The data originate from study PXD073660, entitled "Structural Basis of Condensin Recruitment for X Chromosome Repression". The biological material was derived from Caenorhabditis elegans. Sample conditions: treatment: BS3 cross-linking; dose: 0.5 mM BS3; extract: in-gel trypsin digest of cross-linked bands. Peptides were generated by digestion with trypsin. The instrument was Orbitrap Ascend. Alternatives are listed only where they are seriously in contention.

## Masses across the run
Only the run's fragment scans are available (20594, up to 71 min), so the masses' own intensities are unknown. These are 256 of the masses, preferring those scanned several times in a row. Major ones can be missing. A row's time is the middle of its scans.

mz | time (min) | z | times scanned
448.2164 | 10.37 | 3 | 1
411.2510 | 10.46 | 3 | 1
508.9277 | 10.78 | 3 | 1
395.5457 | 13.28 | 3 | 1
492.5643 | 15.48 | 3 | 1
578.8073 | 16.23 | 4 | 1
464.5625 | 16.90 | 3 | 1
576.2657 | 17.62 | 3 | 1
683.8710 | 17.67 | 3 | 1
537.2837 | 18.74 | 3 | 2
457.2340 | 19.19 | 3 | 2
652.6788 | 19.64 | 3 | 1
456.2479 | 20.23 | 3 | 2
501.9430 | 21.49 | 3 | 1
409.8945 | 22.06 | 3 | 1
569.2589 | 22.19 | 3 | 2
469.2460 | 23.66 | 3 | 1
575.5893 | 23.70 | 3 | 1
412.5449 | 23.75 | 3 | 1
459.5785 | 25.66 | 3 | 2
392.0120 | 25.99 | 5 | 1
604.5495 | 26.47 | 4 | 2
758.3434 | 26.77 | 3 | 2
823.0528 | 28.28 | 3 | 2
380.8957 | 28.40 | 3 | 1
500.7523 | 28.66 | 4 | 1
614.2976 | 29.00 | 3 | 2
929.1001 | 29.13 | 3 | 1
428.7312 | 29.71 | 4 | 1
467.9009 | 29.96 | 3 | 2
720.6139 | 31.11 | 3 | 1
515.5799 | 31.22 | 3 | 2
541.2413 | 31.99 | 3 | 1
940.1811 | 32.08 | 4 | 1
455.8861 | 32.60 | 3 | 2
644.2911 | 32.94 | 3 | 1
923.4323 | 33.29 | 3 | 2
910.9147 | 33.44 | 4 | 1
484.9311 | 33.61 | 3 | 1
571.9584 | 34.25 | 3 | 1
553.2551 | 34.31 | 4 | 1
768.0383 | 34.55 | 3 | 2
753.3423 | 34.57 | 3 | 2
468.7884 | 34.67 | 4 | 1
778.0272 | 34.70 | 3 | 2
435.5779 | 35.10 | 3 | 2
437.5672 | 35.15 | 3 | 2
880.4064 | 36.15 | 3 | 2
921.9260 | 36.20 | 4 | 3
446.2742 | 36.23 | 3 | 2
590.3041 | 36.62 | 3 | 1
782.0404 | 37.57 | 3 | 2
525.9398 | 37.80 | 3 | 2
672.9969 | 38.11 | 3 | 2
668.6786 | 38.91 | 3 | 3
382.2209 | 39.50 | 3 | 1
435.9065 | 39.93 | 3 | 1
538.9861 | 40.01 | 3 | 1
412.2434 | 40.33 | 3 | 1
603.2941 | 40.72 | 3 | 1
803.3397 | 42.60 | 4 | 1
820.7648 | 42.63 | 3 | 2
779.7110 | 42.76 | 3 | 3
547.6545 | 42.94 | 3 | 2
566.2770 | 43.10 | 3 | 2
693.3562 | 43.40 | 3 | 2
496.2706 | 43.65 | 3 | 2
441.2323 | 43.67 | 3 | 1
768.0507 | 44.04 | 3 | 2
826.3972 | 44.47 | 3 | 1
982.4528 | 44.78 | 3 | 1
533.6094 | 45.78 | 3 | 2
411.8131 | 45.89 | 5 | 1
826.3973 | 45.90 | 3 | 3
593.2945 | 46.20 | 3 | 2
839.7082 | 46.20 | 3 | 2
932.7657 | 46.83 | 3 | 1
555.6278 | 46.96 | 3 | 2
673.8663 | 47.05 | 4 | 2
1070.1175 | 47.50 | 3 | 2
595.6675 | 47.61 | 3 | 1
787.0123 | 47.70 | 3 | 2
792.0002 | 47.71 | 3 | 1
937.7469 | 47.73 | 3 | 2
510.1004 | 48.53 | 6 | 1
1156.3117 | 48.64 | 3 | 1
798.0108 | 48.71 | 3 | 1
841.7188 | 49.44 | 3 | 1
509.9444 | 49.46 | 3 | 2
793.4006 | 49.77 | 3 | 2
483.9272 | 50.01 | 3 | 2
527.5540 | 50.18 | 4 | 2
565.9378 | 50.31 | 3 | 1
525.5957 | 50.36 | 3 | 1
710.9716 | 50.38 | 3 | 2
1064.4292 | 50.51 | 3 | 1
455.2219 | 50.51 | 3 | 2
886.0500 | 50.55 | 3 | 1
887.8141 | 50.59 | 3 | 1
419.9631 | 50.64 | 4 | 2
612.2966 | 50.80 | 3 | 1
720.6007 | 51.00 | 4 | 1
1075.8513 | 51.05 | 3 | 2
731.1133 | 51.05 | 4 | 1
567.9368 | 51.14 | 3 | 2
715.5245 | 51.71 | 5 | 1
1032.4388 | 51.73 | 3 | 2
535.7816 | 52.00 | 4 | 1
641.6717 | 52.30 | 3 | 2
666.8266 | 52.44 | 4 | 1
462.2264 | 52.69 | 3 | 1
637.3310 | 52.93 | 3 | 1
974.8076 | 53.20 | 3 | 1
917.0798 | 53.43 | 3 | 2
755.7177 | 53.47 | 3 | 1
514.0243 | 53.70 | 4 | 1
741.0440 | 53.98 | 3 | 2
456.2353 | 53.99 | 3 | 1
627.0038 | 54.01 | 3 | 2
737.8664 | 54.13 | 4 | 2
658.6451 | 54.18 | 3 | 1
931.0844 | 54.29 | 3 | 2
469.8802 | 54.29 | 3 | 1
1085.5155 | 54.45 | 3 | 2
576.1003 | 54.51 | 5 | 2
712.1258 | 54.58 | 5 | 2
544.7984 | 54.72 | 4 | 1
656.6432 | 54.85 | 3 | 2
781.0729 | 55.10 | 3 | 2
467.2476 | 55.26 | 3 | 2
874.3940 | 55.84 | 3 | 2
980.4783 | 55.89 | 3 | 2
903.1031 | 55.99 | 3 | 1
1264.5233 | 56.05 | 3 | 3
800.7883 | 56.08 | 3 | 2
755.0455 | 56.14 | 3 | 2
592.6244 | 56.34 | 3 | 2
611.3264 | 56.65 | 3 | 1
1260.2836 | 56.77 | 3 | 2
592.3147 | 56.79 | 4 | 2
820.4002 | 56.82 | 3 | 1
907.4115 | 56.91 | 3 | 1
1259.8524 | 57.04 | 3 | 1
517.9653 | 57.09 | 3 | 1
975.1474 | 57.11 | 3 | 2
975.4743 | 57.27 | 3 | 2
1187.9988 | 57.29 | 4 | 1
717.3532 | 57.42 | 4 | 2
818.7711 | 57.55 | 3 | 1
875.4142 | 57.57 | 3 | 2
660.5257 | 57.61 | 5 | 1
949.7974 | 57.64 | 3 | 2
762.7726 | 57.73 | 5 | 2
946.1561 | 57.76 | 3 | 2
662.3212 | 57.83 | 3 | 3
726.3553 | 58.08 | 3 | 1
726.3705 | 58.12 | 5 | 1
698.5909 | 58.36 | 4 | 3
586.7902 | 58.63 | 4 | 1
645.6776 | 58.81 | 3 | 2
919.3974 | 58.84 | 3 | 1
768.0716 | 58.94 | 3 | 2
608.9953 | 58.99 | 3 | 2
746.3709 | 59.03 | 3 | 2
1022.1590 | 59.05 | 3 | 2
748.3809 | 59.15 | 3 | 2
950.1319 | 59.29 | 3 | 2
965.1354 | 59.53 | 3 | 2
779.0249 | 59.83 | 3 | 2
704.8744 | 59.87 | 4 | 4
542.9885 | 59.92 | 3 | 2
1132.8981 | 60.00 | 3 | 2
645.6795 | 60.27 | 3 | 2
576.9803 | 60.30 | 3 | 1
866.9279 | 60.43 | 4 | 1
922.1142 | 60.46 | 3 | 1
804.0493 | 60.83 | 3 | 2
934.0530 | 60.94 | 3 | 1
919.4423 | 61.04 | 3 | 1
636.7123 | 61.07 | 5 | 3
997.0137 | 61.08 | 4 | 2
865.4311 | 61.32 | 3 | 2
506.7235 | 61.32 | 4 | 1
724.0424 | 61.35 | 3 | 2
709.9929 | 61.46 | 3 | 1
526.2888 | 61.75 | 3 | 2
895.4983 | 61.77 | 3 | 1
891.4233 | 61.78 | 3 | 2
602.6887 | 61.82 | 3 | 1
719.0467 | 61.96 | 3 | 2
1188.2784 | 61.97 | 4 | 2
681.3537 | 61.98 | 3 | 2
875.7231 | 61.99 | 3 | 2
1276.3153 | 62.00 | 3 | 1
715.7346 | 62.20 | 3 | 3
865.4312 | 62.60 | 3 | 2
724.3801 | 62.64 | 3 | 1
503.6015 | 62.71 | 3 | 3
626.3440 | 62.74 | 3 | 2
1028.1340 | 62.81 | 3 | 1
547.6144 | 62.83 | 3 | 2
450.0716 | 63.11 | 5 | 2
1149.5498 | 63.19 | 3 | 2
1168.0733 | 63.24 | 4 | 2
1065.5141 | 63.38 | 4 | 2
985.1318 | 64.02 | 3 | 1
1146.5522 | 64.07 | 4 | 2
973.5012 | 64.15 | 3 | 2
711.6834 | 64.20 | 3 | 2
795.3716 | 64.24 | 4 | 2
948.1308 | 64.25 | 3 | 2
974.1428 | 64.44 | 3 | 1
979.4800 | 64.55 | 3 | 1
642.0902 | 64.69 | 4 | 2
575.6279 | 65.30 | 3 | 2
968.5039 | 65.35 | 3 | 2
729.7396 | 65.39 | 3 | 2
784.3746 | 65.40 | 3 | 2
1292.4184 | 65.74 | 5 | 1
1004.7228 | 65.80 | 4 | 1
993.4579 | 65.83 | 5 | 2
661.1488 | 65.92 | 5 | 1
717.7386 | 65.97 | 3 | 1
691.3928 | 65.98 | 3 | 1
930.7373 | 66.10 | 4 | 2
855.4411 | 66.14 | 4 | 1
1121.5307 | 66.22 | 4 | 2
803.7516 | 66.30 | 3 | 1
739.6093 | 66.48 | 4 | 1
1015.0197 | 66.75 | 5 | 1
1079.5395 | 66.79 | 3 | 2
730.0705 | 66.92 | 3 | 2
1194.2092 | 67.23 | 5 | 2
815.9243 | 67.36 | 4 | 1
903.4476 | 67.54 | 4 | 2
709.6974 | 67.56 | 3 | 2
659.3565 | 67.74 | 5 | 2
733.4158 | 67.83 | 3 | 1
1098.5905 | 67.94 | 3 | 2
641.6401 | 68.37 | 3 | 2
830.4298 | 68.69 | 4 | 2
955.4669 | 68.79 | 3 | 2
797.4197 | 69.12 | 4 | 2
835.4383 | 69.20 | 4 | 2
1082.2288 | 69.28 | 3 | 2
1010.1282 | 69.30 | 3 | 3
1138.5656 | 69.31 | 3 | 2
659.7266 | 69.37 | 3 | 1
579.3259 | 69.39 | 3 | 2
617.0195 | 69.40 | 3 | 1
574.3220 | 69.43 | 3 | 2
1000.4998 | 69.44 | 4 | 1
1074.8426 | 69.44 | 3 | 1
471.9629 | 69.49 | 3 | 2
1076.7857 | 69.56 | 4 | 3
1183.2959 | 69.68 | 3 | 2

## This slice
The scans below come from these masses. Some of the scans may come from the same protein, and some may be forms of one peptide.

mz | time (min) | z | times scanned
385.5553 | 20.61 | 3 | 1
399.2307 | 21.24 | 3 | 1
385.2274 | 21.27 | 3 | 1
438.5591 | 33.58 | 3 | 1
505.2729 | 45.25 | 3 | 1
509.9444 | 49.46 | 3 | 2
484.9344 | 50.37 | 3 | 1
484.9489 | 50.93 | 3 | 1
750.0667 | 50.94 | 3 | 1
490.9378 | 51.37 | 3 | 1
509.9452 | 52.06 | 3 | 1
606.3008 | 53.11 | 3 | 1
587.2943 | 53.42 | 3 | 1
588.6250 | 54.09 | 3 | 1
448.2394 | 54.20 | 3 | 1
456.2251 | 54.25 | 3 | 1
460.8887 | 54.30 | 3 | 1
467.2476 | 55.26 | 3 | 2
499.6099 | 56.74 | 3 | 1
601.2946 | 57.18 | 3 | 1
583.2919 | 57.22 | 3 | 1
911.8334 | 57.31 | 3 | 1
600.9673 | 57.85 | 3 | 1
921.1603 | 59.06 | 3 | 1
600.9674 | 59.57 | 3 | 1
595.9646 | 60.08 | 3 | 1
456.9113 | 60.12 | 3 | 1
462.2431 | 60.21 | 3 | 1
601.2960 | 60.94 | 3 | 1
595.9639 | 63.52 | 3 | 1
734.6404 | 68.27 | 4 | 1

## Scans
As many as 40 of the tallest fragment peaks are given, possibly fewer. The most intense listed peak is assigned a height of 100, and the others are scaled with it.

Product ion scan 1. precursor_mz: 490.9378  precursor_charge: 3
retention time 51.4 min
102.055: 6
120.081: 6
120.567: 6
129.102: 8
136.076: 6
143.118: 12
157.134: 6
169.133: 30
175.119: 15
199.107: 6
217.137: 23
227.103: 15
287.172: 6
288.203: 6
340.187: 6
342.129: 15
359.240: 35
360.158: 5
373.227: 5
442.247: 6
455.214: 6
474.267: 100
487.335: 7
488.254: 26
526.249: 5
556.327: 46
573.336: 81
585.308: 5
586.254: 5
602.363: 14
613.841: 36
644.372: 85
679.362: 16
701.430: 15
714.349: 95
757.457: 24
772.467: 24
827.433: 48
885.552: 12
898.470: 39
Identified fragments: 175.119 -> y1 | 288.203 -> y2 | 359.240 -> y3 | 474.267 -> y4 | 573.336 -> y5 | 287.172 -> y5 2+ | 644.372 -> y6 | 757.457 -> y7 | 373.227 -> b3 | 488.254 -> b4 | 585.308 -> b5 | 714.349 -> b6 | 827.433 -> b7 | 898.470 -> b8 | 199.107 -> internal PE-CO | 227.103 -> internal PE | 340.187 -> internal PEL | 342.129 -> internal DPE | 360.158 -> internal LMD | 455.214 -> internal DPEL | 102.055 -> E immonium
Shortlist: {"KLMDPELAVDALR": 0.99}

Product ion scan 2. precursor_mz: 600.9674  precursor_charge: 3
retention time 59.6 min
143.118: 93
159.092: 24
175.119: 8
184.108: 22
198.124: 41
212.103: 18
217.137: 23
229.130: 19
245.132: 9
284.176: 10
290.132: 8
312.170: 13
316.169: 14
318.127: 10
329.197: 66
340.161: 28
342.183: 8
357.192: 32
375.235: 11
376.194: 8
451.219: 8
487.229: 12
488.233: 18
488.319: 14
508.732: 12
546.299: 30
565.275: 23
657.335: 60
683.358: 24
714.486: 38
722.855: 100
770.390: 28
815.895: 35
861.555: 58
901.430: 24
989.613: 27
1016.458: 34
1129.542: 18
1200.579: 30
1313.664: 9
Identified fragments: 175.119 -> y1 | 376.194 -> y3 | 546.299 -> y5 | 683.358 -> y6 | 342.183 -> y6 2+ | 770.390 -> y7 | 901.430 -> y8 | 451.219 -> y8 2+ | 1016.458 -> y9 | 508.732 -> y9 2+ | 1129.542 -> y10 | 565.275 -> y10 2+ | 1200.579 -> y11 | 1313.664 -> y12 | 657.335 -> y12 2+ | 722.855 -> y13 2+ | 815.895 -> y14 2+ | 357.192 -> b2 | 488.233 -> b3 | 143.118 -> a1 | 329.197 -> a2 | 217.137 -> internal MI-CO | 245.132 -> internal MI | 290.132 -> internal WM-CO | 316.169 -> internal MIA | 318.127 -> internal WM | 159.092 -> W immonium
Shortlist: {"[Carbamidomethyl]-LWMIALDMSHGINSR": 0.70}

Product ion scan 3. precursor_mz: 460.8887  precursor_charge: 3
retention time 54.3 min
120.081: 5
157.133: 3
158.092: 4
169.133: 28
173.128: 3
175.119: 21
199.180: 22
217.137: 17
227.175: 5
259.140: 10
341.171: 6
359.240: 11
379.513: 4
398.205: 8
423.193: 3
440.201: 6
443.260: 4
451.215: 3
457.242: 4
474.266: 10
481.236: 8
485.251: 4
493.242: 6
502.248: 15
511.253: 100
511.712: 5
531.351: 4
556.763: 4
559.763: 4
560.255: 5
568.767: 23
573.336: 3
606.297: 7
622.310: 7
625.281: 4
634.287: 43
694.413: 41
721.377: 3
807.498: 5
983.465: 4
Against scan 1, this peptide measures about 90.15 Da lighter. Recurring here: scan 1's y1, y3, y4 and y5.
Identified fragments: 175.119 -> y1 | 359.240 -> y3 | 474.266 -> y4 | 573.336 -> y5 | 511.253 -> y9 2+ | 341.171 -> y9 3+ | 568.767 -> y10 2+ | 379.513 -> y10 3+ | 634.287 -> y11 2+ | 423.193 -> y11 3+ | 158.092 -> y1-NH3 | 457.242 -> y4-NH3 | 502.248 -> y9-H2O 2+ | 559.763 -> y10-H2O 2+ | 560.255 -> y10-NH3 2+ | 625.281 -> y11-H2O 2+ | 217.137 -> a2
Shortlist: {"LMDPELAVDALR and a calcium ion in place of two protons (+37.947 Da), position not fixed by the fragments": 0.90}

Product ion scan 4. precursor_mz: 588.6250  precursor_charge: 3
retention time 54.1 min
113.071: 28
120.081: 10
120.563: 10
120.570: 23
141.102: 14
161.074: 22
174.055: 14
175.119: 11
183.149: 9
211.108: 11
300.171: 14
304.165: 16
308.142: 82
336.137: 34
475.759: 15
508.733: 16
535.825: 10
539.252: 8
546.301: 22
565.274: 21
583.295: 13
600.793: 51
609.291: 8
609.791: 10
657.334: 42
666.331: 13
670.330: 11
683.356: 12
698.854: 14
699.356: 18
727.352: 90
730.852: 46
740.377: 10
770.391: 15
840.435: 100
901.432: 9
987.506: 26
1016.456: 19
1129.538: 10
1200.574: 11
Identified fragments: 175.119 -> y1 | 546.301 -> y5 | 683.356 -> y6 | 770.391 -> y7 | 901.432 -> y8 | 1016.456 -> y9 | 508.733 -> y9 2+ | 1129.538 -> y10 | 565.274 -> y10 2+ | 1200.574 -> y11 | 600.793 -> y11 2+ | 657.334 -> y12 2+ | 730.852 -> y13 2+ | 304.165 -> b2 | 609.791 -> b10 2+ | 666.331 -> y6-NH3 | 698.854 -> y13-CH4SO 2+ | 699.356 -> y13-CH4SO 2+ isotope
Shortlist: {"LW[Trp->Kynurenin]M[Oxidation]IALDMSHGINSR": 0.90}

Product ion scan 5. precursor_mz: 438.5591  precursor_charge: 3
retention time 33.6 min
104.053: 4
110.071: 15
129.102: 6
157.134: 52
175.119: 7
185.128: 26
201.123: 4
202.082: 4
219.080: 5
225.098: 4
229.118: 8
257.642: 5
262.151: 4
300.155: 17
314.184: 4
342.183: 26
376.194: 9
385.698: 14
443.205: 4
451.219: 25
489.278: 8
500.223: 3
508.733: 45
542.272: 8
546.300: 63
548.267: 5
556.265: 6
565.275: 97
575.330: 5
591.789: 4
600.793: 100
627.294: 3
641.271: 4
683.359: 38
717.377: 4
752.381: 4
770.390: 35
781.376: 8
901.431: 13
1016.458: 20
Compared with scan 4, the neutral mass is about 450.20 Da lighter. The peaks in common include scan 4's y5, y6, y7, y8, y9, y9 2+, y10 2+ and y11 2+.
Identified fragments: 175.119 -> y1 | 262.151 -> y2 | 376.194 -> y3 | 489.278 -> y4 | 546.300 -> y5 | 683.359 -> y6 | 342.183 -> y6 2+ | 770.390 -> y7 | 385.698 -> y7 2+ | 901.431 -> y8 | 451.219 -> y8 2+ | 1016.458 -> y9 | 508.733 -> y9 2+ | 565.275 -> y10 2+ | 600.793 -> y11 2+ | 185.128 -> b2 | 752.381 -> y7-H2O | 500.223 -> y9-NH3 2+ | 556.265 -> y10-H2O 2+ | 591.789 -> y11-H2O 2+ | 157.134 -> a2 | 201.123 -> internal LD-CO | 202.082 -> internal NS | 219.080 -> internal MS | 225.098 -> internal SH | 229.118 -> internal LD | 300.155 -> internal ALD | 104.053 -> M immonium | 110.071 -> H immonium
Shortlist: {"IALDMSHGINSR": 0.99}

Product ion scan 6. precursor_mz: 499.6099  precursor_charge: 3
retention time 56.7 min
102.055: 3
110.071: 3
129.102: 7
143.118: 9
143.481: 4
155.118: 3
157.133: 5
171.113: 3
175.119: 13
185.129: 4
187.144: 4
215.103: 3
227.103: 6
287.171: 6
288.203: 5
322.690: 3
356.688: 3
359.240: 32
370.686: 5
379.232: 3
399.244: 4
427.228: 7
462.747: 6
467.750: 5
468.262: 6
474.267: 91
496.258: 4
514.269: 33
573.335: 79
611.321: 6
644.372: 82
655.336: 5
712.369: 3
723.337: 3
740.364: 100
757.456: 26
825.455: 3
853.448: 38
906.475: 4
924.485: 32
Compared with scan 1, this peptide measures about 26.02 Da heavier. Recurring here: that scan's y1, y2, y3, y4, y5, y5 2+, y6 and y7. Shifted by that mass: that scan's b3 to 399.244, b4 to 514.269, b5 to 611.321, b6 to 740.364, b7 to 853.448.
Identified fragments: 175.119 -> y1 | 288.203 -> y2 | 359.240 -> y3 | 474.267 -> y4 | 573.335 -> y5 | 287.171 -> y5 2+ | 644.372 -> y6 | 322.690 -> y6 2+ | 757.456 -> y7 | 379.232 -> y7 2+ | 155.118 -> b1 | 399.244 -> b3 | 514.269 -> b4 | 611.321 -> b5 | 740.364 -> b6 | 370.686 -> b6 2+ | 853.448 -> b7 | 427.228 -> b7 2+ | 924.485 -> b8 | 462.747 -> b8 2+ | 496.258 -> b4-H2O | 723.337 -> b6-NH3 | 906.475 -> b8-H2O | 712.369 -> a6 | 825.455 -> a7 | 143.118 -> internal AV-CO | 157.133 -> internal LA-CO | 171.113 -> internal AV | 185.129 -> internal LA | 215.103 -> internal VD | 227.103 -> internal PE | 102.055 -> E immonium
Shortlist: {"[Delta:H(2)C(2)]-KLMDPELAVDALR": 0.60}

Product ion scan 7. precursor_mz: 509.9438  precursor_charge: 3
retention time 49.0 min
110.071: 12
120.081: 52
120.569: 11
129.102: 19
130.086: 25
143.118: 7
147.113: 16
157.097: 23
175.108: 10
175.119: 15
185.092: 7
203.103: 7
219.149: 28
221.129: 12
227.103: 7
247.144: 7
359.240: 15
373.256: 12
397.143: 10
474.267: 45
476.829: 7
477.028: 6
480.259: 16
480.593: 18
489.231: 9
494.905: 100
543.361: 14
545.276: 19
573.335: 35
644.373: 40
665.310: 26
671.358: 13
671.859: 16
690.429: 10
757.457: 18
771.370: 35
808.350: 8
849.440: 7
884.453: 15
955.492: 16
Identified fragments: 175.119 -> y1 | 359.240 -> y3 | 474.267 -> y4 | 573.335 -> y5 | 644.373 -> y6 | 757.457 -> y7 | 545.276 -> b4 | 771.370 -> b6 | 884.453 -> b7 | 955.492 -> b8
Shortlist: {"KLMD[Carbamidomethyl]PELAVDALR": 0.45, "KLM[Carbamidomethyl]DPELAVDALR": 0.20, "K[Carbamidomethyl]LMDPELAVDALR": 0.05}
The site of the modification is ambiguous.

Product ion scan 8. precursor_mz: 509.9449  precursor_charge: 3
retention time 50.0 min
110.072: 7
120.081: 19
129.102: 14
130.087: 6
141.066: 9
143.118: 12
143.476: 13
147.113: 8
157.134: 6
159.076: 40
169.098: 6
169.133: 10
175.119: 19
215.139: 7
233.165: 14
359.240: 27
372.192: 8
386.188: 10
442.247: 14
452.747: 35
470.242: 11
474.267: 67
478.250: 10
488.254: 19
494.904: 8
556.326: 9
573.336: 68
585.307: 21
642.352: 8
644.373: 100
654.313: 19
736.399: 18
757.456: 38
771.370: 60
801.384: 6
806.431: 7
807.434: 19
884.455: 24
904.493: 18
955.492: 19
Compared with scan 1, this peptide measures about 57.02 Da heavier. Recurring here: that scan's b4, b5, y1, y3, y4, y5, y6 and y7. Moved by the same mass: that scan's b6 to 771.370, b7 to 884.455, b8 to 955.492.
Identified fragments: 175.119 -> y1 | 359.240 -> y3 | 474.267 -> y4 | 573.336 -> y5 | 644.373 -> y6 | 757.456 -> y7 | 488.254 -> b4 | 585.307 -> b5 | 771.370 -> b6 | 386.188 -> b6 2+ | 884.455 -> b7 | 955.492 -> b8 | 478.250 -> b8 2+ | 470.242 -> b4-H2O
Shortlist: {"KLMDPE[Carbamidomethyl]LAVDALR": 0.75}

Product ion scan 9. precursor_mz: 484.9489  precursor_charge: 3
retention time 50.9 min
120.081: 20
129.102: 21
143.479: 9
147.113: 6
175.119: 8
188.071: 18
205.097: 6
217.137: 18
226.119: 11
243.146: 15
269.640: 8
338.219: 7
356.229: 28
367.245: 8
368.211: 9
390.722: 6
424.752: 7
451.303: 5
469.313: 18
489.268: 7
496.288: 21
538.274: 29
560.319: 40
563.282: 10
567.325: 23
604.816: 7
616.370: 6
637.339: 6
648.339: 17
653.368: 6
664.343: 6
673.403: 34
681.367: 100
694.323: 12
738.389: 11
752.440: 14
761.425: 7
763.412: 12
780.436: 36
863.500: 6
Identified fragments: 205.097 -> y1 | 560.319 -> y4 | 673.403 -> y5 | 367.245 -> b3 | 496.288 -> b4 | 567.325 -> b5 | 681.367 -> b6 | 780.436 -> b7 | 390.722 -> b7 2+ | 175.119 -> b3-H2O 2+ | 664.343 -> b6-NH3 | 763.412 -> b7-NH3 | 653.368 -> a6 | 752.440 -> a7 | 243.146 -> internal NK | 356.229 -> internal INK | 469.313 -> internal INKL
Shortlist: {"RPIEANVINKLW": 0.99}

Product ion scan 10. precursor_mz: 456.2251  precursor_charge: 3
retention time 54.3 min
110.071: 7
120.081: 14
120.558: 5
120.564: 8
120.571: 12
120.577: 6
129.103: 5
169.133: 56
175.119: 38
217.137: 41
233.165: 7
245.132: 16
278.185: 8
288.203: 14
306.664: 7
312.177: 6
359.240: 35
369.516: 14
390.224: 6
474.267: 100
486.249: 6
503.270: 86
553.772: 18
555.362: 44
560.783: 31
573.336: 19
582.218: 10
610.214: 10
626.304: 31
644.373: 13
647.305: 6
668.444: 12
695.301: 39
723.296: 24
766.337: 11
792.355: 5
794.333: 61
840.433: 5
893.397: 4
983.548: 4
Compared with scan 3, the neutral mass is about 13.99 Da lighter. Recurring here: scan 3's y1, y3, y4 and y5.
Identified fragments: 175.119 -> y1 | 288.203 -> y2 | 359.240 -> y3 | 474.267 -> y4 | 573.336 -> y5 | 644.373 -> y6 | 983.548 -> y9 | 245.132 -> b2 | 610.214 -> b5 | 723.296 -> b6 | 794.333 -> b7 | 893.397 -> b8 | 217.137 -> a2 | 582.218 -> a5 | 695.301 -> a6 | 766.337 -> a7
Shortlist: {"LMDPELAVDALR with an aluminium ion in place of three protons (+23.958 Da); the site is not settled": 0.90}

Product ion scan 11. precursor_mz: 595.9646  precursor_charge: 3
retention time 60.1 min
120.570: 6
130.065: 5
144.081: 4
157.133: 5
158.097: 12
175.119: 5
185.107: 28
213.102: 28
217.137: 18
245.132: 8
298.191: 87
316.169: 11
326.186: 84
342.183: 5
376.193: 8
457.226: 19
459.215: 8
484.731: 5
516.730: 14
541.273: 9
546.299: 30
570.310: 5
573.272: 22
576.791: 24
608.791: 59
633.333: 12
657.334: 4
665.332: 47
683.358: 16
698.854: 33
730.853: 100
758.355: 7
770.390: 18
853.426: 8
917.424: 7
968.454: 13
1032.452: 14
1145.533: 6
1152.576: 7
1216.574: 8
Against scan 4, the neutral mass is about 22.02 Da heavier. Recurring here: that scan's y1, y5, y6, y7 and y13 2+. Moved by the same mass: scan 4's b2 to 326.186.
Identified fragments: 175.119 -> y1 | 376.193 -> y3 | 546.299 -> y5 | 683.358 -> y6 | 342.183 -> y6 2+ | 770.390 -> y7 | 917.424 -> y8 | 459.215 -> y8 2+ | 1032.452 -> y9 | 516.730 -> y9 2+ | 1145.533 -> y10 | 573.272 -> y10 2+ | 1216.574 -> y11 | 608.791 -> y11 2+ | 665.332 -> y12 2+ | 730.853 -> y13 2+ | 326.186 -> b2 | 457.226 -> b3 | 570.310 -> b4 | 853.426 -> y8-CH4SO | 968.454 -> y9-CH4SO | 484.731 -> y9-CH4SO 2+ | 541.273 -> y10-CH4SO 2+ | 1152.576 -> y11-CH4SO | 576.791 -> y11-CH4SO 2+ | 633.333 -> y12-CH4SO 2+ | 698.854 -> y13-CH4SO 2+ | 298.191 -> a2 | 217.137 -> internal MI-CO | 245.132 -> internal MI | 316.169 -> internal MIA
Shortlist: {"[Delta:H(2)C(2)]-LWMIALDM[Oxidation]SHGINSR": 0.75}

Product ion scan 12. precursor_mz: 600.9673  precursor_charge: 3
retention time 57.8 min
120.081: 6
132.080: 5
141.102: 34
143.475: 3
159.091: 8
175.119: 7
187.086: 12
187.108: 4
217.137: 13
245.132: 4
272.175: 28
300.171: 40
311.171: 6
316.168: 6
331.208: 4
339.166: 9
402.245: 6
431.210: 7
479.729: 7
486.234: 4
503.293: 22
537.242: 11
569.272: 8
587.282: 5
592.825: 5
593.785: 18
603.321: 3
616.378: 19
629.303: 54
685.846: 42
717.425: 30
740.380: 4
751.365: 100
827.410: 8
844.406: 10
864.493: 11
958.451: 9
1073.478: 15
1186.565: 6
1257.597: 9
Relative to scan 5, the neutral mass is about 487.22 Da heavier. The peaks in common include that scan's y1. Moved by the same mass, divided by the ion's charge: scan 5's y7 to 1257.597 (y11 here), y7 2+ to 629.303 (y11 2+ here), y11 2+ to 844.406 (y14 2+ here).
Identified fragments: 175.119 -> y1 | 740.380 -> y6 | 827.410 -> y7 | 958.451 -> y8 | 479.729 -> y8 2+ | 1073.478 -> y9 | 537.242 -> y9 2+ | 1186.565 -> y10 | 593.785 -> y10 2+ | 1257.597 -> y11 | 629.303 -> y11 2+ | 685.846 -> y12 2+ | 751.365 -> y13 2+ | 844.406 -> y14 2+ | 300.171 -> b2 | 431.210 -> b3 | 272.175 -> a2 | 217.137 -> internal MI-CO | 245.132 -> internal MI | 316.168 -> internal MIA | 159.091 -> W immonium
Shortlist: {"LWMIALDMSH[Carbamidomethyl]GINSR": 0.50}

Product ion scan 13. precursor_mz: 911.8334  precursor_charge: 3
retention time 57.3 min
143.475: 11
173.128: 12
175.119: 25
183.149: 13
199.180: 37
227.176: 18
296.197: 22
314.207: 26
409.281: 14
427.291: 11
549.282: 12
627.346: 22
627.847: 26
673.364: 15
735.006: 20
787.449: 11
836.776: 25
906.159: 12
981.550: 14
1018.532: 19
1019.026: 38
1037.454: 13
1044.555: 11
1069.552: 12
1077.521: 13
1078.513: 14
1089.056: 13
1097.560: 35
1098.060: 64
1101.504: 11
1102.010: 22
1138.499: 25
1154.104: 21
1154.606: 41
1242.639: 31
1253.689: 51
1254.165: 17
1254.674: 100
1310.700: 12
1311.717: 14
Identified fragments: 981.550 -> y8 | 1018.532 -> y17 2+ | 1097.560 -> y19 2+ | 1154.104 -> y20 2+ | 1254.165 -> y22 2+ | 1310.700 -> y23 2+ | 227.176 -> b2 | 314.207 -> b3 | 427.291 -> b4 | 1089.056 -> y19-NH3 2+ | 296.197 -> b3-H2O | 409.281 -> b4-H2O | 199.180 -> a2 | 906.159 -> parent-NH3 3+ | 1019.026 -> y17 2+ isotope | 1098.060 -> y19 2+ isotope | 1154.606 -> y20 2+ isotope
Shortlist: {"IISILGTPTKLENEQDAYSRPLFK": 0.90}

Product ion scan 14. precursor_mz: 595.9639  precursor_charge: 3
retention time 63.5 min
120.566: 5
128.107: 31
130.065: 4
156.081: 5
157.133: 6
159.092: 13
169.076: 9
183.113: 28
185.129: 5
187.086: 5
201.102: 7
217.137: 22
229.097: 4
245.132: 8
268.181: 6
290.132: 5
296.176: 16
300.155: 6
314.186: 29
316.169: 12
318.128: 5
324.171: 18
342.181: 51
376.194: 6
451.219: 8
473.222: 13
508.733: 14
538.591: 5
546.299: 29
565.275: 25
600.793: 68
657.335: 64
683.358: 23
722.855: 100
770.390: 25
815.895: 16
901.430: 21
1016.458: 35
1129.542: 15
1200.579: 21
Against scan 5, the neutral mass is about 472.21 Da heavier. Recurring here: scan 5's y6, y7, y8, y8 2+, y9, y9 2+, y10 2+ and y11 2+.
Identified fragments: 376.194 -> y3 | 546.299 -> y5 | 683.358 -> y6 | 770.390 -> y7 | 901.430 -> y8 | 451.219 -> y8 2+ | 1016.458 -> y9 | 508.733 -> y9 2+ | 1129.542 -> y10 | 565.275 -> y10 2+ | 1200.579 -> y11 | 600.793 -> y11 2+ | 722.855 -> y13 2+ | 815.895 -> y14 2+ | 342.181 -> b2 | 473.222 -> b3 | 324.171 -> b2-H2O | 128.107 -> a1 | 314.186 -> a2 | 157.133 -> internal IA-CO | 185.129 -> internal IA | 217.137 -> internal MI-CO | 245.132 -> internal MI | 290.132 -> internal WM-CO | 300.155 -> internal ALD | 316.169 -> internal MIA | 318.128 -> internal WM | 159.092 -> W immonium
Shortlist: {"[Acetyl]-LWMIALDMSHGINSR": 0.80}

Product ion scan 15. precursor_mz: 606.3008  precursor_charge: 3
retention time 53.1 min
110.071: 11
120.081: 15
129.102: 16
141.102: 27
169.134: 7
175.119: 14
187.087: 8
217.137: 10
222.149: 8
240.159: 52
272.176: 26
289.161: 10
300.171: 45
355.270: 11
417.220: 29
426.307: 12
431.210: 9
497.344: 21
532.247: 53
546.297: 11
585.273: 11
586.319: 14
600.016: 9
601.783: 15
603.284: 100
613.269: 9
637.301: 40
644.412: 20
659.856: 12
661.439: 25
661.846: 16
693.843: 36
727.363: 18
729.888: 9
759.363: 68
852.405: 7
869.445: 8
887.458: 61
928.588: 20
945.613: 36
Relative to scan 5, the neutral mass is about 503.23 Da heavier. Shared peaks include scan 5's y1 and y5. Shifted by that mass, divided by the ion's charge: scan 5's y7 2+ to 637.301 (y11 2+ here), y11 2+ to 852.405 (y14 2+ here).
Identified fragments: 175.119 -> y1 | 546.297 -> y5 | 601.783 -> y10 2+ | 637.301 -> y11 2+ | 693.843 -> y12 2+ | 759.363 -> y13 2+ | 852.405 -> y14 2+ | 300.171 -> b2 | 431.210 -> b3 | 661.846 -> y12-CH4SO 2+ | 727.363 -> y13-CH4SO 2+ | 272.176 -> a2 | 110.071 -> H immonium
Shortlist: {"LWMIALDM[Oxidation]SH[Carbamidomethyl]GINSR": 0.50, "LWMIALD[Carbamidomethyl]M[Oxidation]SHGINSR": 0.20}
The site of the modification is ambiguous.

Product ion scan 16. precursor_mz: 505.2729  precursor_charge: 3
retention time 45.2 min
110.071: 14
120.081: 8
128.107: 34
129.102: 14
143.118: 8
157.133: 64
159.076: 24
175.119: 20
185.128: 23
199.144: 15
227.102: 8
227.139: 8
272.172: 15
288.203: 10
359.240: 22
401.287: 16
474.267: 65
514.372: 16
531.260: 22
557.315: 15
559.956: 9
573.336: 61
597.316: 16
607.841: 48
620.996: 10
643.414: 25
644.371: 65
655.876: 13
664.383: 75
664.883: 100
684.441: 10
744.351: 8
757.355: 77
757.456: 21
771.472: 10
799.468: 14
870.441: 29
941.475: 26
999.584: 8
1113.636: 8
Identified fragments: no assignments
Shortlist: none found

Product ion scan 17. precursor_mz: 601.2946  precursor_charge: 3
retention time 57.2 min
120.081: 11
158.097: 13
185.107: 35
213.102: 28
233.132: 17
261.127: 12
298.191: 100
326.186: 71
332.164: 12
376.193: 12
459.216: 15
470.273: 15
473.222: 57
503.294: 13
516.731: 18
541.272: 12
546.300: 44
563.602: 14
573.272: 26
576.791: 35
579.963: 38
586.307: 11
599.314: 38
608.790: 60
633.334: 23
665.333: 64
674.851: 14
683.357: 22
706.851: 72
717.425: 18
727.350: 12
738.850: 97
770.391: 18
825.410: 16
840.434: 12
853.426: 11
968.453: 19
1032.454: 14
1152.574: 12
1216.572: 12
Relative to scan 4, the neutral mass is about 38.01 Da heavier. Shared peaks include scan 4's y5, y6 and y7.
Identified fragments: 376.193 -> y3 | 546.300 -> y5 | 683.357 -> y6 | 770.391 -> y7 | 459.216 -> y8 2+ | 1032.454 -> y9 | 516.731 -> y9 2+ | 573.272 -> y10 2+ | 1216.572 -> y11 | 608.790 -> y11 2+ | 665.333 -> y12 2+ | 473.222 -> b3 | 586.307 -> b4 | 853.426 -> y8-CH4SO | 968.453 -> y9-CH4SO | 541.272 -> y10-CH4SO 2+ | 1152.574 -> y11-CH4SO | 576.791 -> y11-CH4SO 2+ | 633.334 -> y12-CH4SO 2+ | 579.963 -> parent-CH4SO 3+
Shortlist: {"[Acetyl]-LWMIALDM[Oxidation]SHGINSR": 0.85}

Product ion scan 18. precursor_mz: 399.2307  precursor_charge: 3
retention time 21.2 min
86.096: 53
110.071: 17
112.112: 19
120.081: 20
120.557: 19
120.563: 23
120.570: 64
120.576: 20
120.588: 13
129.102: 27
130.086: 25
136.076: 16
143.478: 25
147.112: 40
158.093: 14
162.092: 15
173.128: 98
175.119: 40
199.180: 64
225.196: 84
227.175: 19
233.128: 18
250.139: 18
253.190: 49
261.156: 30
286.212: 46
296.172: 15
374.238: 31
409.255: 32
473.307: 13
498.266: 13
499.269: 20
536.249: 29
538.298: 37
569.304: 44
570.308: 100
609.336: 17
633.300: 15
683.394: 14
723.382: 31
Identified fragments: 147.112 -> y1 | 261.156 -> y2 | 374.238 -> y3 | 473.307 -> y4 | 296.172 -> b2 | 409.255 -> b3 | 538.298 -> b4 | 609.336 -> b5 | 723.382 -> b6 | 129.102 -> y1-H2O | 130.086 -> y1-NH3 | 86.096 -> L/I immonium
Shortlist: {"[Acetyl]-RPIEANVINK": 0.70}

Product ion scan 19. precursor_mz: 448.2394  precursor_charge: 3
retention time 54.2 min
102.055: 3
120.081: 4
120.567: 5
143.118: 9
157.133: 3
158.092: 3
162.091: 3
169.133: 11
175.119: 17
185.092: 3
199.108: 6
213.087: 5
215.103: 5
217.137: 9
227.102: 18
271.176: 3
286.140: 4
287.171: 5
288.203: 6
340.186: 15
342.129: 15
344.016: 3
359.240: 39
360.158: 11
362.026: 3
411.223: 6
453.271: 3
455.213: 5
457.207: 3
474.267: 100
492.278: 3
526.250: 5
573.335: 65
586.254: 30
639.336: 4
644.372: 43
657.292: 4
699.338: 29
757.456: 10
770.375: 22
Compared with scan 10, the neutral mass is about 23.96 Da lighter. The peaks in common include scan 10's y1, y2, y3, y4, y5 and y6. Moved by the same mass: scan 10's b5 to 586.254, b6 to 699.338, b7 to 770.375.
Identified fragments: 175.119 -> y1 | 288.203 -> y2 | 359.240 -> y3 | 474.267 -> y4 | 573.335 -> y5 | 287.171 -> y5 2+ | 644.372 -> y6 | 757.456 -> y7 | 492.278 -> y9 2+ | 360.158 -> b3 | 457.207 -> b4 | 586.254 -> b5 | 699.338 -> b6 | 770.375 -> b7 | 158.092 -> y1-NH3 | 271.176 -> y2-NH3 | 217.137 -> a2 | 185.092 -> internal DP-CO | 199.108 -> internal PE-CO | 213.087 -> internal DP | 215.103 -> internal VD | 227.102 -> internal PE | 286.140 -> internal AVD | 340.186 -> internal PEL | 342.129 -> internal DPE | 411.223 -> internal PELA | 455.213 -> internal DPEL | 102.055 -> E immonium
Shortlist: {"LMDPELAVDALR": 0.99}

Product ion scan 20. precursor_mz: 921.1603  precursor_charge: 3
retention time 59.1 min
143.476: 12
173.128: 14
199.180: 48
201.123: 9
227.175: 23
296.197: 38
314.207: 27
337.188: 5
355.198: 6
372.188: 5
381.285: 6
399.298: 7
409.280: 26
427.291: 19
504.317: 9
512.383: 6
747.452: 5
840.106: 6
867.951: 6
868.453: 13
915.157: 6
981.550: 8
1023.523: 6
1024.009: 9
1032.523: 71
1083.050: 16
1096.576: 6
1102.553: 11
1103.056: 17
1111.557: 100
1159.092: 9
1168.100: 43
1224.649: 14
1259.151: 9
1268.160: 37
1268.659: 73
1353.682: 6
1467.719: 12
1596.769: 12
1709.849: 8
Relative to scan 13, the neutral mass is about 27.98 Da heavier. Recurring here: that scan's b2, b3, b4 and y8. Shifted by that mass, divided by the ion's charge: that scan's y17 2+ to 1032.523, y19 2+ to 1111.557, y20 2+ to 1168.100, y22 2+ to 1268.160.
Identified fragments: 504.317 -> y4 | 747.452 -> y6 | 981.550 -> y8 | 1096.576 -> y9 | 1224.649 -> y10 | 1353.682 -> y11 | 1467.719 -> y12 | 1596.769 -> y13 | 1709.849 -> y14 | 1032.523 -> y17 2+ | 1083.050 -> y18 2+ | 1111.557 -> y19 2+ | 1168.100 -> y20 2+ | 1268.160 -> y22 2+ | 227.175 -> b2 | 314.207 -> b3 | 427.291 -> b4 | 1023.523 -> y17-H2O 2+ | 1024.009 -> y17-NH3 2+ | 1102.553 -> y19-H2O 2+ | 1103.056 -> y19-NH3 2+ | 1159.092 -> y20-H2O 2+ | 1259.151 -> y22-H2O 2+ | 296.197 -> b3-H2O | 409.280 -> b4-H2O | 199.180 -> a2 | 399.298 -> a4 | 915.157 -> parent-H2O 3+ | 173.128 -> internal IS-CO | 201.123 -> internal IS | 337.188 -> internal PTK[Formyl]-H2O | 355.198 -> internal PTK[Formyl] | 1268.659 -> y22 2+ isotope
Shortlist: {"IISILGTPTK[Formyl]LENEQDAYSRPLFK": 0.55, "IISILGTPT[Formyl]KLENEQDAYSRPLFK": 0.35}
The site of the modification is ambiguous.

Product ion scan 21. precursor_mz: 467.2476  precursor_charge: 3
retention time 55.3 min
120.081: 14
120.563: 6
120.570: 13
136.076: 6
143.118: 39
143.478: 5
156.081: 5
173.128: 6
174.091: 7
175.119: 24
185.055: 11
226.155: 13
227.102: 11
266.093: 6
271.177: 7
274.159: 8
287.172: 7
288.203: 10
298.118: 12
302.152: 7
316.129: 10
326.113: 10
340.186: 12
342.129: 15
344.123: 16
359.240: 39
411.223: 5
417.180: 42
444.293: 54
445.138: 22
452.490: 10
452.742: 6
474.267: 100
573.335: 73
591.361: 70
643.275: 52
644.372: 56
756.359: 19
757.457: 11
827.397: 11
Compared with scan 19, this peptide measures about 57.02 Da heavier. Shared peaks include that scan's y1, y2, y3, y4, y5, y5 2+, y6 and y7. Shifted by that mass: scan 19's b3 to 417.180, b5 to 643.275, b6 to 756.359, b7 to 827.397.
Identified fragments: 175.119 -> y1 | 288.203 -> y2 | 359.240 -> y3 | 474.267 -> y4 | 573.335 -> y5 | 287.172 -> y5 2+ | 644.372 -> y6 | 757.457 -> y7 | 302.152 -> b2 | 417.180 -> b3 | 643.275 -> b5 | 756.359 -> b6 | 827.397 -> b7 | 271.177 -> y2-NH3 | 143.118 -> a1 | 274.159 -> a2 | 227.102 -> internal PE | 340.186 -> internal PEL | 342.129 -> internal DPE | 411.223 -> internal PELA
Shortlist: {"[Carbamidomethyl]-LMDPELAVDALR": 0.70}

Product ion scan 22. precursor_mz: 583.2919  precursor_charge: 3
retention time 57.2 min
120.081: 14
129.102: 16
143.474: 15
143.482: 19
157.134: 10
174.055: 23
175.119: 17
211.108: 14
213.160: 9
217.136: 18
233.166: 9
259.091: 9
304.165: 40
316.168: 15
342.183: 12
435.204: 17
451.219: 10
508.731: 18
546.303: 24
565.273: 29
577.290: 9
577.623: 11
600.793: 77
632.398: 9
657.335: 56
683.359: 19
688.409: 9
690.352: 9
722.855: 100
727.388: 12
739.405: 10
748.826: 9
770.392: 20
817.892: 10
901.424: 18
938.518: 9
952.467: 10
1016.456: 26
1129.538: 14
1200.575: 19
Against scan 4, this peptide measures about 16.00 Da lighter. The peaks in common include that scan's y8, y9, y9 2+, y10, y10 2+, y11, y11 2+ and y12 2+. Moved by the same mass, divided by the ion's charge: that scan's y13 2+ to 722.855.
Identified fragments: 175.119 -> y1 | 546.303 -> y5 | 683.359 -> y6 | 342.183 -> y6 2+ | 770.392 -> y7 | 901.424 -> y8 | 451.219 -> y8 2+ | 1016.456 -> y9 | 508.731 -> y9 2+ | 1129.538 -> y10 | 565.273 -> y10 2+ | 1200.575 -> y11 | 600.793 -> y11 2+ | 657.335 -> y12 2+ | 722.855 -> y13 2+ | 817.892 -> y14 2+ | 304.165 -> b2 | 435.204 -> b3 | 577.290 -> parent-H2O 3+ | 577.623 -> parent-NH3 3+ | 316.168 -> internal MIA
Shortlist: {"LW[Trp->Kynurenin]MIALDMSHGINSR": 0.90}

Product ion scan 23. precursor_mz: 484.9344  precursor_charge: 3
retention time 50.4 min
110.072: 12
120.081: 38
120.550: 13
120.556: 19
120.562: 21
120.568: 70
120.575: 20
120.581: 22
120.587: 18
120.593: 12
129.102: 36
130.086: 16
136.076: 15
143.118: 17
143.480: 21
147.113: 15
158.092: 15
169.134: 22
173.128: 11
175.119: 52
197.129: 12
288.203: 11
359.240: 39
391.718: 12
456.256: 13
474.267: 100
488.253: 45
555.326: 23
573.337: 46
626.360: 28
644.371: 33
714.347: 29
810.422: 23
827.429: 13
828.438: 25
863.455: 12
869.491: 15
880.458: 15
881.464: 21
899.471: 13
Identified fragments: no assignments
Shortlist: no confident match

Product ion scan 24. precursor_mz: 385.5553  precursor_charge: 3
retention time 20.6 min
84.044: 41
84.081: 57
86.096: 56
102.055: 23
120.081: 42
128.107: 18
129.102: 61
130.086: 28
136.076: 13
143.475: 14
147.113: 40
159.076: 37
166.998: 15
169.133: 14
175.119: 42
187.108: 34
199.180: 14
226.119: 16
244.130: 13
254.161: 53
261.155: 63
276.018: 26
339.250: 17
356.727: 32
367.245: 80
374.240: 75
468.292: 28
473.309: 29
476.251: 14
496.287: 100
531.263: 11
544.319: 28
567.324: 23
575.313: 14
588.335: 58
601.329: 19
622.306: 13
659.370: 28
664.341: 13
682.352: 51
Relative to scan 9, this peptide measures about 298.18 Da lighter. The peaks in common include that scan's b3, b4 and b5.
Identified fragments: 147.113 -> y1 | 261.155 -> y2 | 374.240 -> y3 | 473.309 -> y4 | 588.335 -> y5 | 659.370 -> y6 | 254.161 -> b2 | 367.245 -> b3 | 496.287 -> b4 | 567.324 -> b5 | 682.352 -> b6 | 129.102 -> y1-H2O | 130.086 -> y1-NH3 | 244.130 -> y2-NH3 | 175.119 -> b3-H2O 2+ | 664.341 -> b6-H2O | 339.250 -> a3 | 468.292 -> a4 | 84.044 -> E-H2O immonium | 84.081 -> K-NH3 immonium | 86.096 -> L/I immonium | 102.055 -> E immonium
Shortlist: {"RPIEAN[Deamidated]VINK": 0.99}

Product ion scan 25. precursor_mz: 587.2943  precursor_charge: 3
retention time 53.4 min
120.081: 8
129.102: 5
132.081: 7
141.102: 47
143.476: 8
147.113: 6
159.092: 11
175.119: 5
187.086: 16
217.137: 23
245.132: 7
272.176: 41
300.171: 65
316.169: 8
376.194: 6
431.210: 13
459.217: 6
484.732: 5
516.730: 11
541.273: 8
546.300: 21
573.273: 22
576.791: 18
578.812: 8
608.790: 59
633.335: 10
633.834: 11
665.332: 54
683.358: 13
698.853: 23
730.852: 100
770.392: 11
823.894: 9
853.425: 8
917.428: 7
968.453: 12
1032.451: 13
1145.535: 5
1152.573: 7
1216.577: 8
Compared with scan 4, this peptide measures about 3.99 Da lighter. Recurring here: that scan's y1, y5, y6, y7 and y13 2+. Moved by the same mass: scan 4's b2 to 300.171.
Identified fragments: 175.119 -> y1 | 376.194 -> y3 | 546.300 -> y5 | 683.358 -> y6 | 770.392 -> y7 | 917.428 -> y8 | 459.217 -> y8 2+ | 1032.451 -> y9 | 516.730 -> y9 2+ | 1145.535 -> y10 | 573.273 -> y10 2+ | 1216.577 -> y11 | 608.790 -> y11 2+ | 665.332 -> y12 2+ | 730.852 -> y13 2+ | 823.894 -> y14 2+ | 300.171 -> b2 | 431.210 -> b3 | 853.425 -> y8-CH4SO | 968.453 -> y9-CH4SO | 484.732 -> y9-CH4SO 2+ | 541.273 -> y10-CH4SO 2+ | 1152.573 -> y11-CH4SO | 576.791 -> y11-CH4SO 2+ | 633.335 -> y12-CH4SO 2+ | 698.853 -> y13-CH4SO 2+ | 272.176 -> a2 | 217.137 -> internal MI-CO | 245.132 -> internal MI | 316.169 -> internal MIA | 159.092 -> W immonium | 633.834 -> y12-CH4SO 2+ isotope
Shortlist: {"LWMIALDM[Oxidation]SHGINSR": 0.99}

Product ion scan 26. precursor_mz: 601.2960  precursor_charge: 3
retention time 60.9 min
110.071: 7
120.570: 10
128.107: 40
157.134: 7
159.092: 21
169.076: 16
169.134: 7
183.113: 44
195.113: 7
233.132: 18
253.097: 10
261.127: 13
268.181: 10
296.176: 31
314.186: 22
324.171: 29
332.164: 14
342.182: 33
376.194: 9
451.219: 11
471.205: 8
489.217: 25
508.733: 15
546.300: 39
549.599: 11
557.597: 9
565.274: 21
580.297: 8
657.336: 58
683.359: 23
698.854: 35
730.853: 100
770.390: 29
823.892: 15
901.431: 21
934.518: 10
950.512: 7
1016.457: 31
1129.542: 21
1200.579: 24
The same precursor as scan 17, but 4 min later. A modification may sit on another residue here, which would move the fragments between the two sites. Shared peaks include that scan's y3, y5, y6 and y7.
Identified fragments: 376.194 -> y3 | 546.300 -> y5 | 683.359 -> y6 | 770.390 -> y7 | 901.431 -> y8 | 451.219 -> y8 2+ | 1016.457 -> y9 | 508.733 -> y9 2+ | 1129.542 -> y10 | 565.274 -> y10 2+ | 1200.579 -> y11 | 657.336 -> y12 2+ | 730.853 -> y13 2+ | 823.892 -> y14 2+ | 549.599 -> y14 3+ | 342.182 -> b2 | 489.217 -> b3 | 698.854 -> y13-CH4SO 2+ | 324.171 -> b2-H2O | 471.205 -> b3-H2O | 128.107 -> a1 | 314.186 -> a2 | 233.132 -> internal M[Oxidation]I-CO | 261.127 -> internal M[Oxidation]I | 332.164 -> internal M[Oxidation]IA | 110.071 -> H immonium | 159.092 -> W immonium
Shortlist: {"[Acetyl]-LWM[Oxidation]IALDMSHGINSR": 0.55}

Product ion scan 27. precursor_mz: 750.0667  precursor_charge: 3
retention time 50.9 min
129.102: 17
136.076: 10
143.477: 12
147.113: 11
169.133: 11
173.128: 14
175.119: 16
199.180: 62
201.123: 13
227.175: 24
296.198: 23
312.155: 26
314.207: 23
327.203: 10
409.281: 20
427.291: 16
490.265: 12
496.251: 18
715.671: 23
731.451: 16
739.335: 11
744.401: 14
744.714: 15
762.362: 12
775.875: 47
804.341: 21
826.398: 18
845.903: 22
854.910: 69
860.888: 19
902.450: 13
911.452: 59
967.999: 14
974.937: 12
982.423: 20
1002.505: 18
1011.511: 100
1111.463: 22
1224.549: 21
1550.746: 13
Against scan 13, this peptide measures about 485.30 Da lighter. Shared peaks include that scan's b2, b3 and b4. Moved by the same mass, divided by the ion's charge: scan 13's y8 to 496.251 (y4 here), y17 2+ to 775.875 (y13 2+ here), y19 2+ to 854.910 (y15 2+ here), y20 2+ to 911.452 (y16 2+ here), y22 2+ to 1011.511 (y18 2+ here).
Identified fragments: 175.119 -> y1 | 496.251 -> y4 | 739.335 -> y6 | 982.423 -> y8 | 1111.463 -> y9 | 1224.549 -> y10 | 1550.746 -> y13 | 775.875 -> y13 2+ | 826.398 -> y14 2+ | 854.910 -> y15 2+ | 911.452 -> y16 2+ | 967.999 -> y17 2+ | 1011.511 -> y18 2+ | 227.175 -> b2 | 314.207 -> b3 | 427.291 -> b4 | 845.903 -> y15-H2O 2+ | 902.450 -> y16-H2O 2+ | 1002.505 -> y18-H2O 2+ | 296.198 -> b3-H2O | 409.281 -> b4-H2O | 199.180 -> a2 | 173.128 -> internal IS-CO | 201.123 -> internal IS | 327.203 -> internal PTK | 136.076 -> Y immonium
Shortlist: {"IISILGTPTKLENEQDAYSR": 0.99}

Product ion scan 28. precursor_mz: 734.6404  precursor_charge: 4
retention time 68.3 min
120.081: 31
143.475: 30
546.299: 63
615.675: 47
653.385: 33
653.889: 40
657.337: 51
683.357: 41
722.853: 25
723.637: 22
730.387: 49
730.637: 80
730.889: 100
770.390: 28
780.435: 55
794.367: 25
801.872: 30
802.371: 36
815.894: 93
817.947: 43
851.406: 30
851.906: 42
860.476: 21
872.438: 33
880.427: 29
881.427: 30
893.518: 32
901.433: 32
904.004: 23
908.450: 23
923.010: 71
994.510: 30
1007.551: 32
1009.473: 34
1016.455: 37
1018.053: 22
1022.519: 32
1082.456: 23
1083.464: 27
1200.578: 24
Relative to scan 5, the neutral mass is about 1621.88 Da heavier. Shared peaks include scan 5's y5, y6, y7, y8 and y9.
Identified fragments: 546.299 -> y5 | 683.357 -> y6 | 770.390 -> y7 | 901.433 -> y8 | 1016.455 -> y9 | 1200.578 -> y11 | 657.337 -> y12 2+ | 722.853 -> y13 2+ | 815.894 -> y14 2+ | 872.438 -> y15 2+ | 780.435 -> b7 | 893.518 -> b8 | 653.385 -> b11 2+ | 904.004 -> b15 2+ | 1018.053 -> b17 2+ | 730.387 -> parent-NH3 4+ | 653.889 -> b11 2+ isotope | 730.637 -> parent-NH3 4+ isotope | 730.889 -> parent-NH3 4+ 2nd isotope
Shortlist: {"RPIEANVINK[Carbamidomethyl]LWMIALDMSHGINSR": 0.75}

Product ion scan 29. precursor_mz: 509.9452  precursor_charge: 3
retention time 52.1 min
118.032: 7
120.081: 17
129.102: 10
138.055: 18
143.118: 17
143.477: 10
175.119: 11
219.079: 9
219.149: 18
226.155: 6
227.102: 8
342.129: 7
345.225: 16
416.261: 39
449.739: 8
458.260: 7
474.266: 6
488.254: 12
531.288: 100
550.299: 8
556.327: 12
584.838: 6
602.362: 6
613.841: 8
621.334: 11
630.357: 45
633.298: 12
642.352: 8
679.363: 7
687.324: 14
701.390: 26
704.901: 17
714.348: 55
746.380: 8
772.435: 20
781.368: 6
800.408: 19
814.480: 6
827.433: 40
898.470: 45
Identified fragments: no assignments
Shortlist: no reliable match

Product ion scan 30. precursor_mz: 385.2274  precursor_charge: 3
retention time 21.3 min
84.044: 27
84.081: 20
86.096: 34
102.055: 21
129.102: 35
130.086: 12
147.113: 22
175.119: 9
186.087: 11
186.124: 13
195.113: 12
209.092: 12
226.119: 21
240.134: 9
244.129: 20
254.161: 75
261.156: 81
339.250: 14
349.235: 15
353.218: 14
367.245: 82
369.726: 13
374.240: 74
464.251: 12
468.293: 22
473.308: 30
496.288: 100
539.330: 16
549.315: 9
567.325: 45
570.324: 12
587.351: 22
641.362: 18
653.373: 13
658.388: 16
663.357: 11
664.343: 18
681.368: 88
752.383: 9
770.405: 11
Compared with scan 24, this peptide measures about 0.98 Da lighter. Recurring here: that scan's b2, b3, b4, b5, y1, y2, y3 and y4. Shifted by that mass: that scan's b6 to 681.368, y5 to 587.351, y6 to 658.388.
Identified fragments: 147.113 -> y1 | 261.156 -> y2 | 374.240 -> y3 | 473.308 -> y4 | 587.351 -> y5 | 658.388 -> y6 | 254.161 -> b2 | 367.245 -> b3 | 496.288 -> b4 | 567.325 -> b5 | 681.368 -> b6 | 129.102 -> y1-H2O | 130.086 -> y1-NH3 | 244.129 -> y2-NH3 | 570.324 -> y5-NH3 | 641.362 -> y6-NH3 | 770.405 -> y7-NH3 | 349.235 -> b3-H2O | 175.119 -> b3-H2O 2+ | 240.134 -> b4-NH3 2+ | 549.315 -> b5-H2O | 663.357 -> b6-H2O | 664.343 -> b6-NH3 | 339.250 -> a3 | 468.293 -> a4 | 539.330 -> a5 | 653.373 -> a6 | 186.087 -> internal AN | 84.044 -> E-H2O immonium | 84.081 -> K-NH3 immonium | 86.096 -> L/I immonium | 102.055 -> E immonium
Shortlist: {"RPIEANVINK": 0.99}

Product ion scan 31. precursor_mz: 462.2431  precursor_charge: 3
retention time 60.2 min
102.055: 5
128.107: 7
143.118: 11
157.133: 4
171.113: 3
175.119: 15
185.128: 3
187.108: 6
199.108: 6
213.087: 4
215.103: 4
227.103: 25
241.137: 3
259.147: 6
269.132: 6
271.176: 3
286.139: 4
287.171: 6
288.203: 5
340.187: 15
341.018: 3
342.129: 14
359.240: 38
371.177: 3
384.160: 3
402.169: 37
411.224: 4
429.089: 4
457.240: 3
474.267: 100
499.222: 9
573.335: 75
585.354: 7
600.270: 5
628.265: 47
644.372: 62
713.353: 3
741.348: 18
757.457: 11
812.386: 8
Compared with scan 19, this peptide measures about 42.01 Da heavier. Recurring here: that scan's y1, y2, y3, y4, y5, y5 2+, y6 and y7. Moved by the same mass: scan 19's b3 to 402.169, b4 to 499.222, b5 to 628.265, b6 to 741.348, b7 to 812.386.
Identified fragments: 175.119 -> y1 | 288.203 -> y2 | 359.240 -> y3 | 474.267 -> y4 | 573.335 -> y5 | 287.171 -> y5 2+ | 644.372 -> y6 | 757.457 -> y7 | 402.169 -> b3 | 499.222 -> b4 | 628.265 -> b5 | 741.348 -> b6 | 812.386 -> b7 | 271.176 -> y2-NH3 | 457.240 -> y4-NH3 | 269.132 -> b2-H2O | 384.160 -> b3-H2O | 259.147 -> a2 | 600.270 -> a5 | 713.353 -> a6 | 143.118 -> internal AV-CO | 157.133 -> internal LA-CO | 171.113 -> internal AV | 185.128 -> internal LA | 187.108 -> internal VD-CO | 199.108 -> internal PE-CO | 213.087 -> internal DP | 215.103 -> internal VD | 227.103 -> internal PE | 286.139 -> internal AVD | 340.187 -> internal PEL | 342.129 -> internal DPE | 411.224 -> internal PELA | 102.055 -> E immonium
Shortlist: {"[Delta:H(2)C(2)]-LM[Oxidation]DPELAVDALR": 0.90}

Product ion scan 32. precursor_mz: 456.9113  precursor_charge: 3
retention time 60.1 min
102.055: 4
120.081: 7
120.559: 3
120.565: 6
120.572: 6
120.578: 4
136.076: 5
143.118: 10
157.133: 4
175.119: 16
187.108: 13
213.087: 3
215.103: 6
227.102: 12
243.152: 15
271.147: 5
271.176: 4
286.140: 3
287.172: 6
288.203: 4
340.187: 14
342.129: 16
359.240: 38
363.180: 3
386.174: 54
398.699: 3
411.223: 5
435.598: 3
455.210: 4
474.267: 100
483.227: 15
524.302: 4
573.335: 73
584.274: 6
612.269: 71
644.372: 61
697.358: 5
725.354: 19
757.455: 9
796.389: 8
Relative to scan 31, the neutral mass is about 16.00 Da lighter. Recurring here: scan 31's y1, y2, y3, y4, y5, y5 2+, y6 and y7. Shifted by that mass: scan 31's b3 to 386.174, b4 to 483.227, b5 to 612.269, b6 to 725.354, b7 to 796.389.
Identified fragments: 175.119 -> y1 | 288.203 -> y2 | 359.240 -> y3 | 474.267 -> y4 | 573.335 -> y5 | 287.172 -> y5 2+ | 644.372 -> y6 | 757.455 -> y7 | 271.147 -> b2 | 386.174 -> b3 | 483.227 -> b4 | 612.269 -> b5 | 725.354 -> b6 | 796.389 -> b7 | 271.176 -> y2-NH3 | 243.152 -> a2 | 584.274 -> a5 | 697.358 -> a6 | 187.108 -> internal VD-CO | 213.087 -> internal DP | 215.103 -> internal VD | 227.102 -> internal PE | 286.140 -> internal AVD | 340.187 -> internal PEL | 342.129 -> internal DPE | 411.223 -> internal PELA | 455.210 -> internal DPEL | 102.055 -> E immonium
Shortlist: {"[Delta:H(2)C(2)]-LMDPELAVDALR": 0.90}

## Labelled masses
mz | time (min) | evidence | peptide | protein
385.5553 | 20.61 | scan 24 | RPIEAN[Deamidated]VINK | dpy-28
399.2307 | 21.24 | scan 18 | [Acetyl]-RPIEANVINK (uncertain) | dpy-28, if the peptide is right
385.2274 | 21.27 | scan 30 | RPIEANVINK | dpy-28
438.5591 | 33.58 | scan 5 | IALDMSHGINSR | dpy-28
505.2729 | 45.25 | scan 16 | unassigned | -
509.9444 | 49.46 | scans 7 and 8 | KLMDPE[Carbamidomethyl]LAVDALR (uncertain) | dpy-28, if the peptide is right
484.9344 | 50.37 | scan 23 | unassigned | -
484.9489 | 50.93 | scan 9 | RPIEANVINKLW | dpy-28
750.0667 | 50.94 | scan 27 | IISILGTPTKLENEQDAYSR | dpy-28
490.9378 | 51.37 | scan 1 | KLMDPELAVDALR | dpy-28
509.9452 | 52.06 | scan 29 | unassigned | -
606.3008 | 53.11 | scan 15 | LWMIALDM[Oxidation]SH[Carbamidomethyl]GINSR (uncertain) | dpy-28, if the peptide is right
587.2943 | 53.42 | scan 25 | LWMIALDM[Oxidation]SHGINSR | dpy-28
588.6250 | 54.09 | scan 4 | LW[Trp->Kynurenin]M[Oxidation]IALDMSHGINSR | dpy-28
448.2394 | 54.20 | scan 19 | LMDPELAVDALR | dpy-28
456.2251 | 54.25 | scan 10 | LMDPELAVDALR + an aluminium ion in place of three protons (+23.958 Da) (site open) | dpy-28
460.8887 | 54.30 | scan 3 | LMDPELAVDALR + a calcium ion in place of two protons (+37.947 Da) (site open) | dpy-28
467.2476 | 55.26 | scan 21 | [Carbamidomethyl]-LMDPELAVDALR (uncertain) | dpy-28, if the peptide is right
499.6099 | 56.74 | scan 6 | [Delta:H(2)C(2)]-KLMDPELAVDALR (uncertain) | dpy-28, if the peptide is right
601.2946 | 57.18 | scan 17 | [Acetyl]-LWMIALDM[Oxidation]SHGINSR | dpy-28
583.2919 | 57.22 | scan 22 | LW[Trp->Kynurenin]MIALDMSHGINSR | dpy-28
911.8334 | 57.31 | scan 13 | IISILGTPTKLENEQDAYSRPLFK | dpy-28
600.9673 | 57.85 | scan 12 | LWMIALDMSH[Carbamidomethyl]GINSR (uncertain) | dpy-28, if the peptide is right
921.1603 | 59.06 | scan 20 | IISILGTPTK[Formyl]LENEQDAYSRPLFK (site uncertain) | dpy-28
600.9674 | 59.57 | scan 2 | [Carbamidomethyl]-LWMIALDMSHGINSR (uncertain) | dpy-28, if the peptide is right
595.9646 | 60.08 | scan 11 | [Delta:H(2)C(2)]-LWMIALDM[Oxidation]SHGINSR (uncertain) | dpy-28, if the peptide is right
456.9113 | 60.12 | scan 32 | [Delta:H(2)C(2)]-LMDPELAVDALR | dpy-28
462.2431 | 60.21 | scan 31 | [Delta:H(2)C(2)]-LM[Oxidation]DPELAVDALR | dpy-28
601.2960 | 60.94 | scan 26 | [Acetyl]-LWM[Oxidation]IALDMSHGINSR (uncertain) | dpy-28, if the peptide is right
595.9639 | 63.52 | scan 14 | [Acetyl]-LWMIALDMSHGINSR (uncertain) | dpy-28, if the peptide is right
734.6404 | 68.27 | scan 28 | RPIEANVINK[Carbamidomethyl]LWMIALDMSHGINSR (uncertain) | dpy-28, if the peptide is right

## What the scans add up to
- Scans 1, 3, 4, 5, 9, 10, 13, 17, 19, 20, 22, 24, 25, 27, 30, 31 and 32: 8 peptides of Condensin complex subunit 1 (dpy-28, Q9U2M1). These scans cover residues 827-851 and 882-918 of its 1499 residues. Scans 2, 6, 7, 8, 11, 12, 14, 15, 18, 21, 26 and 28 may belong here too.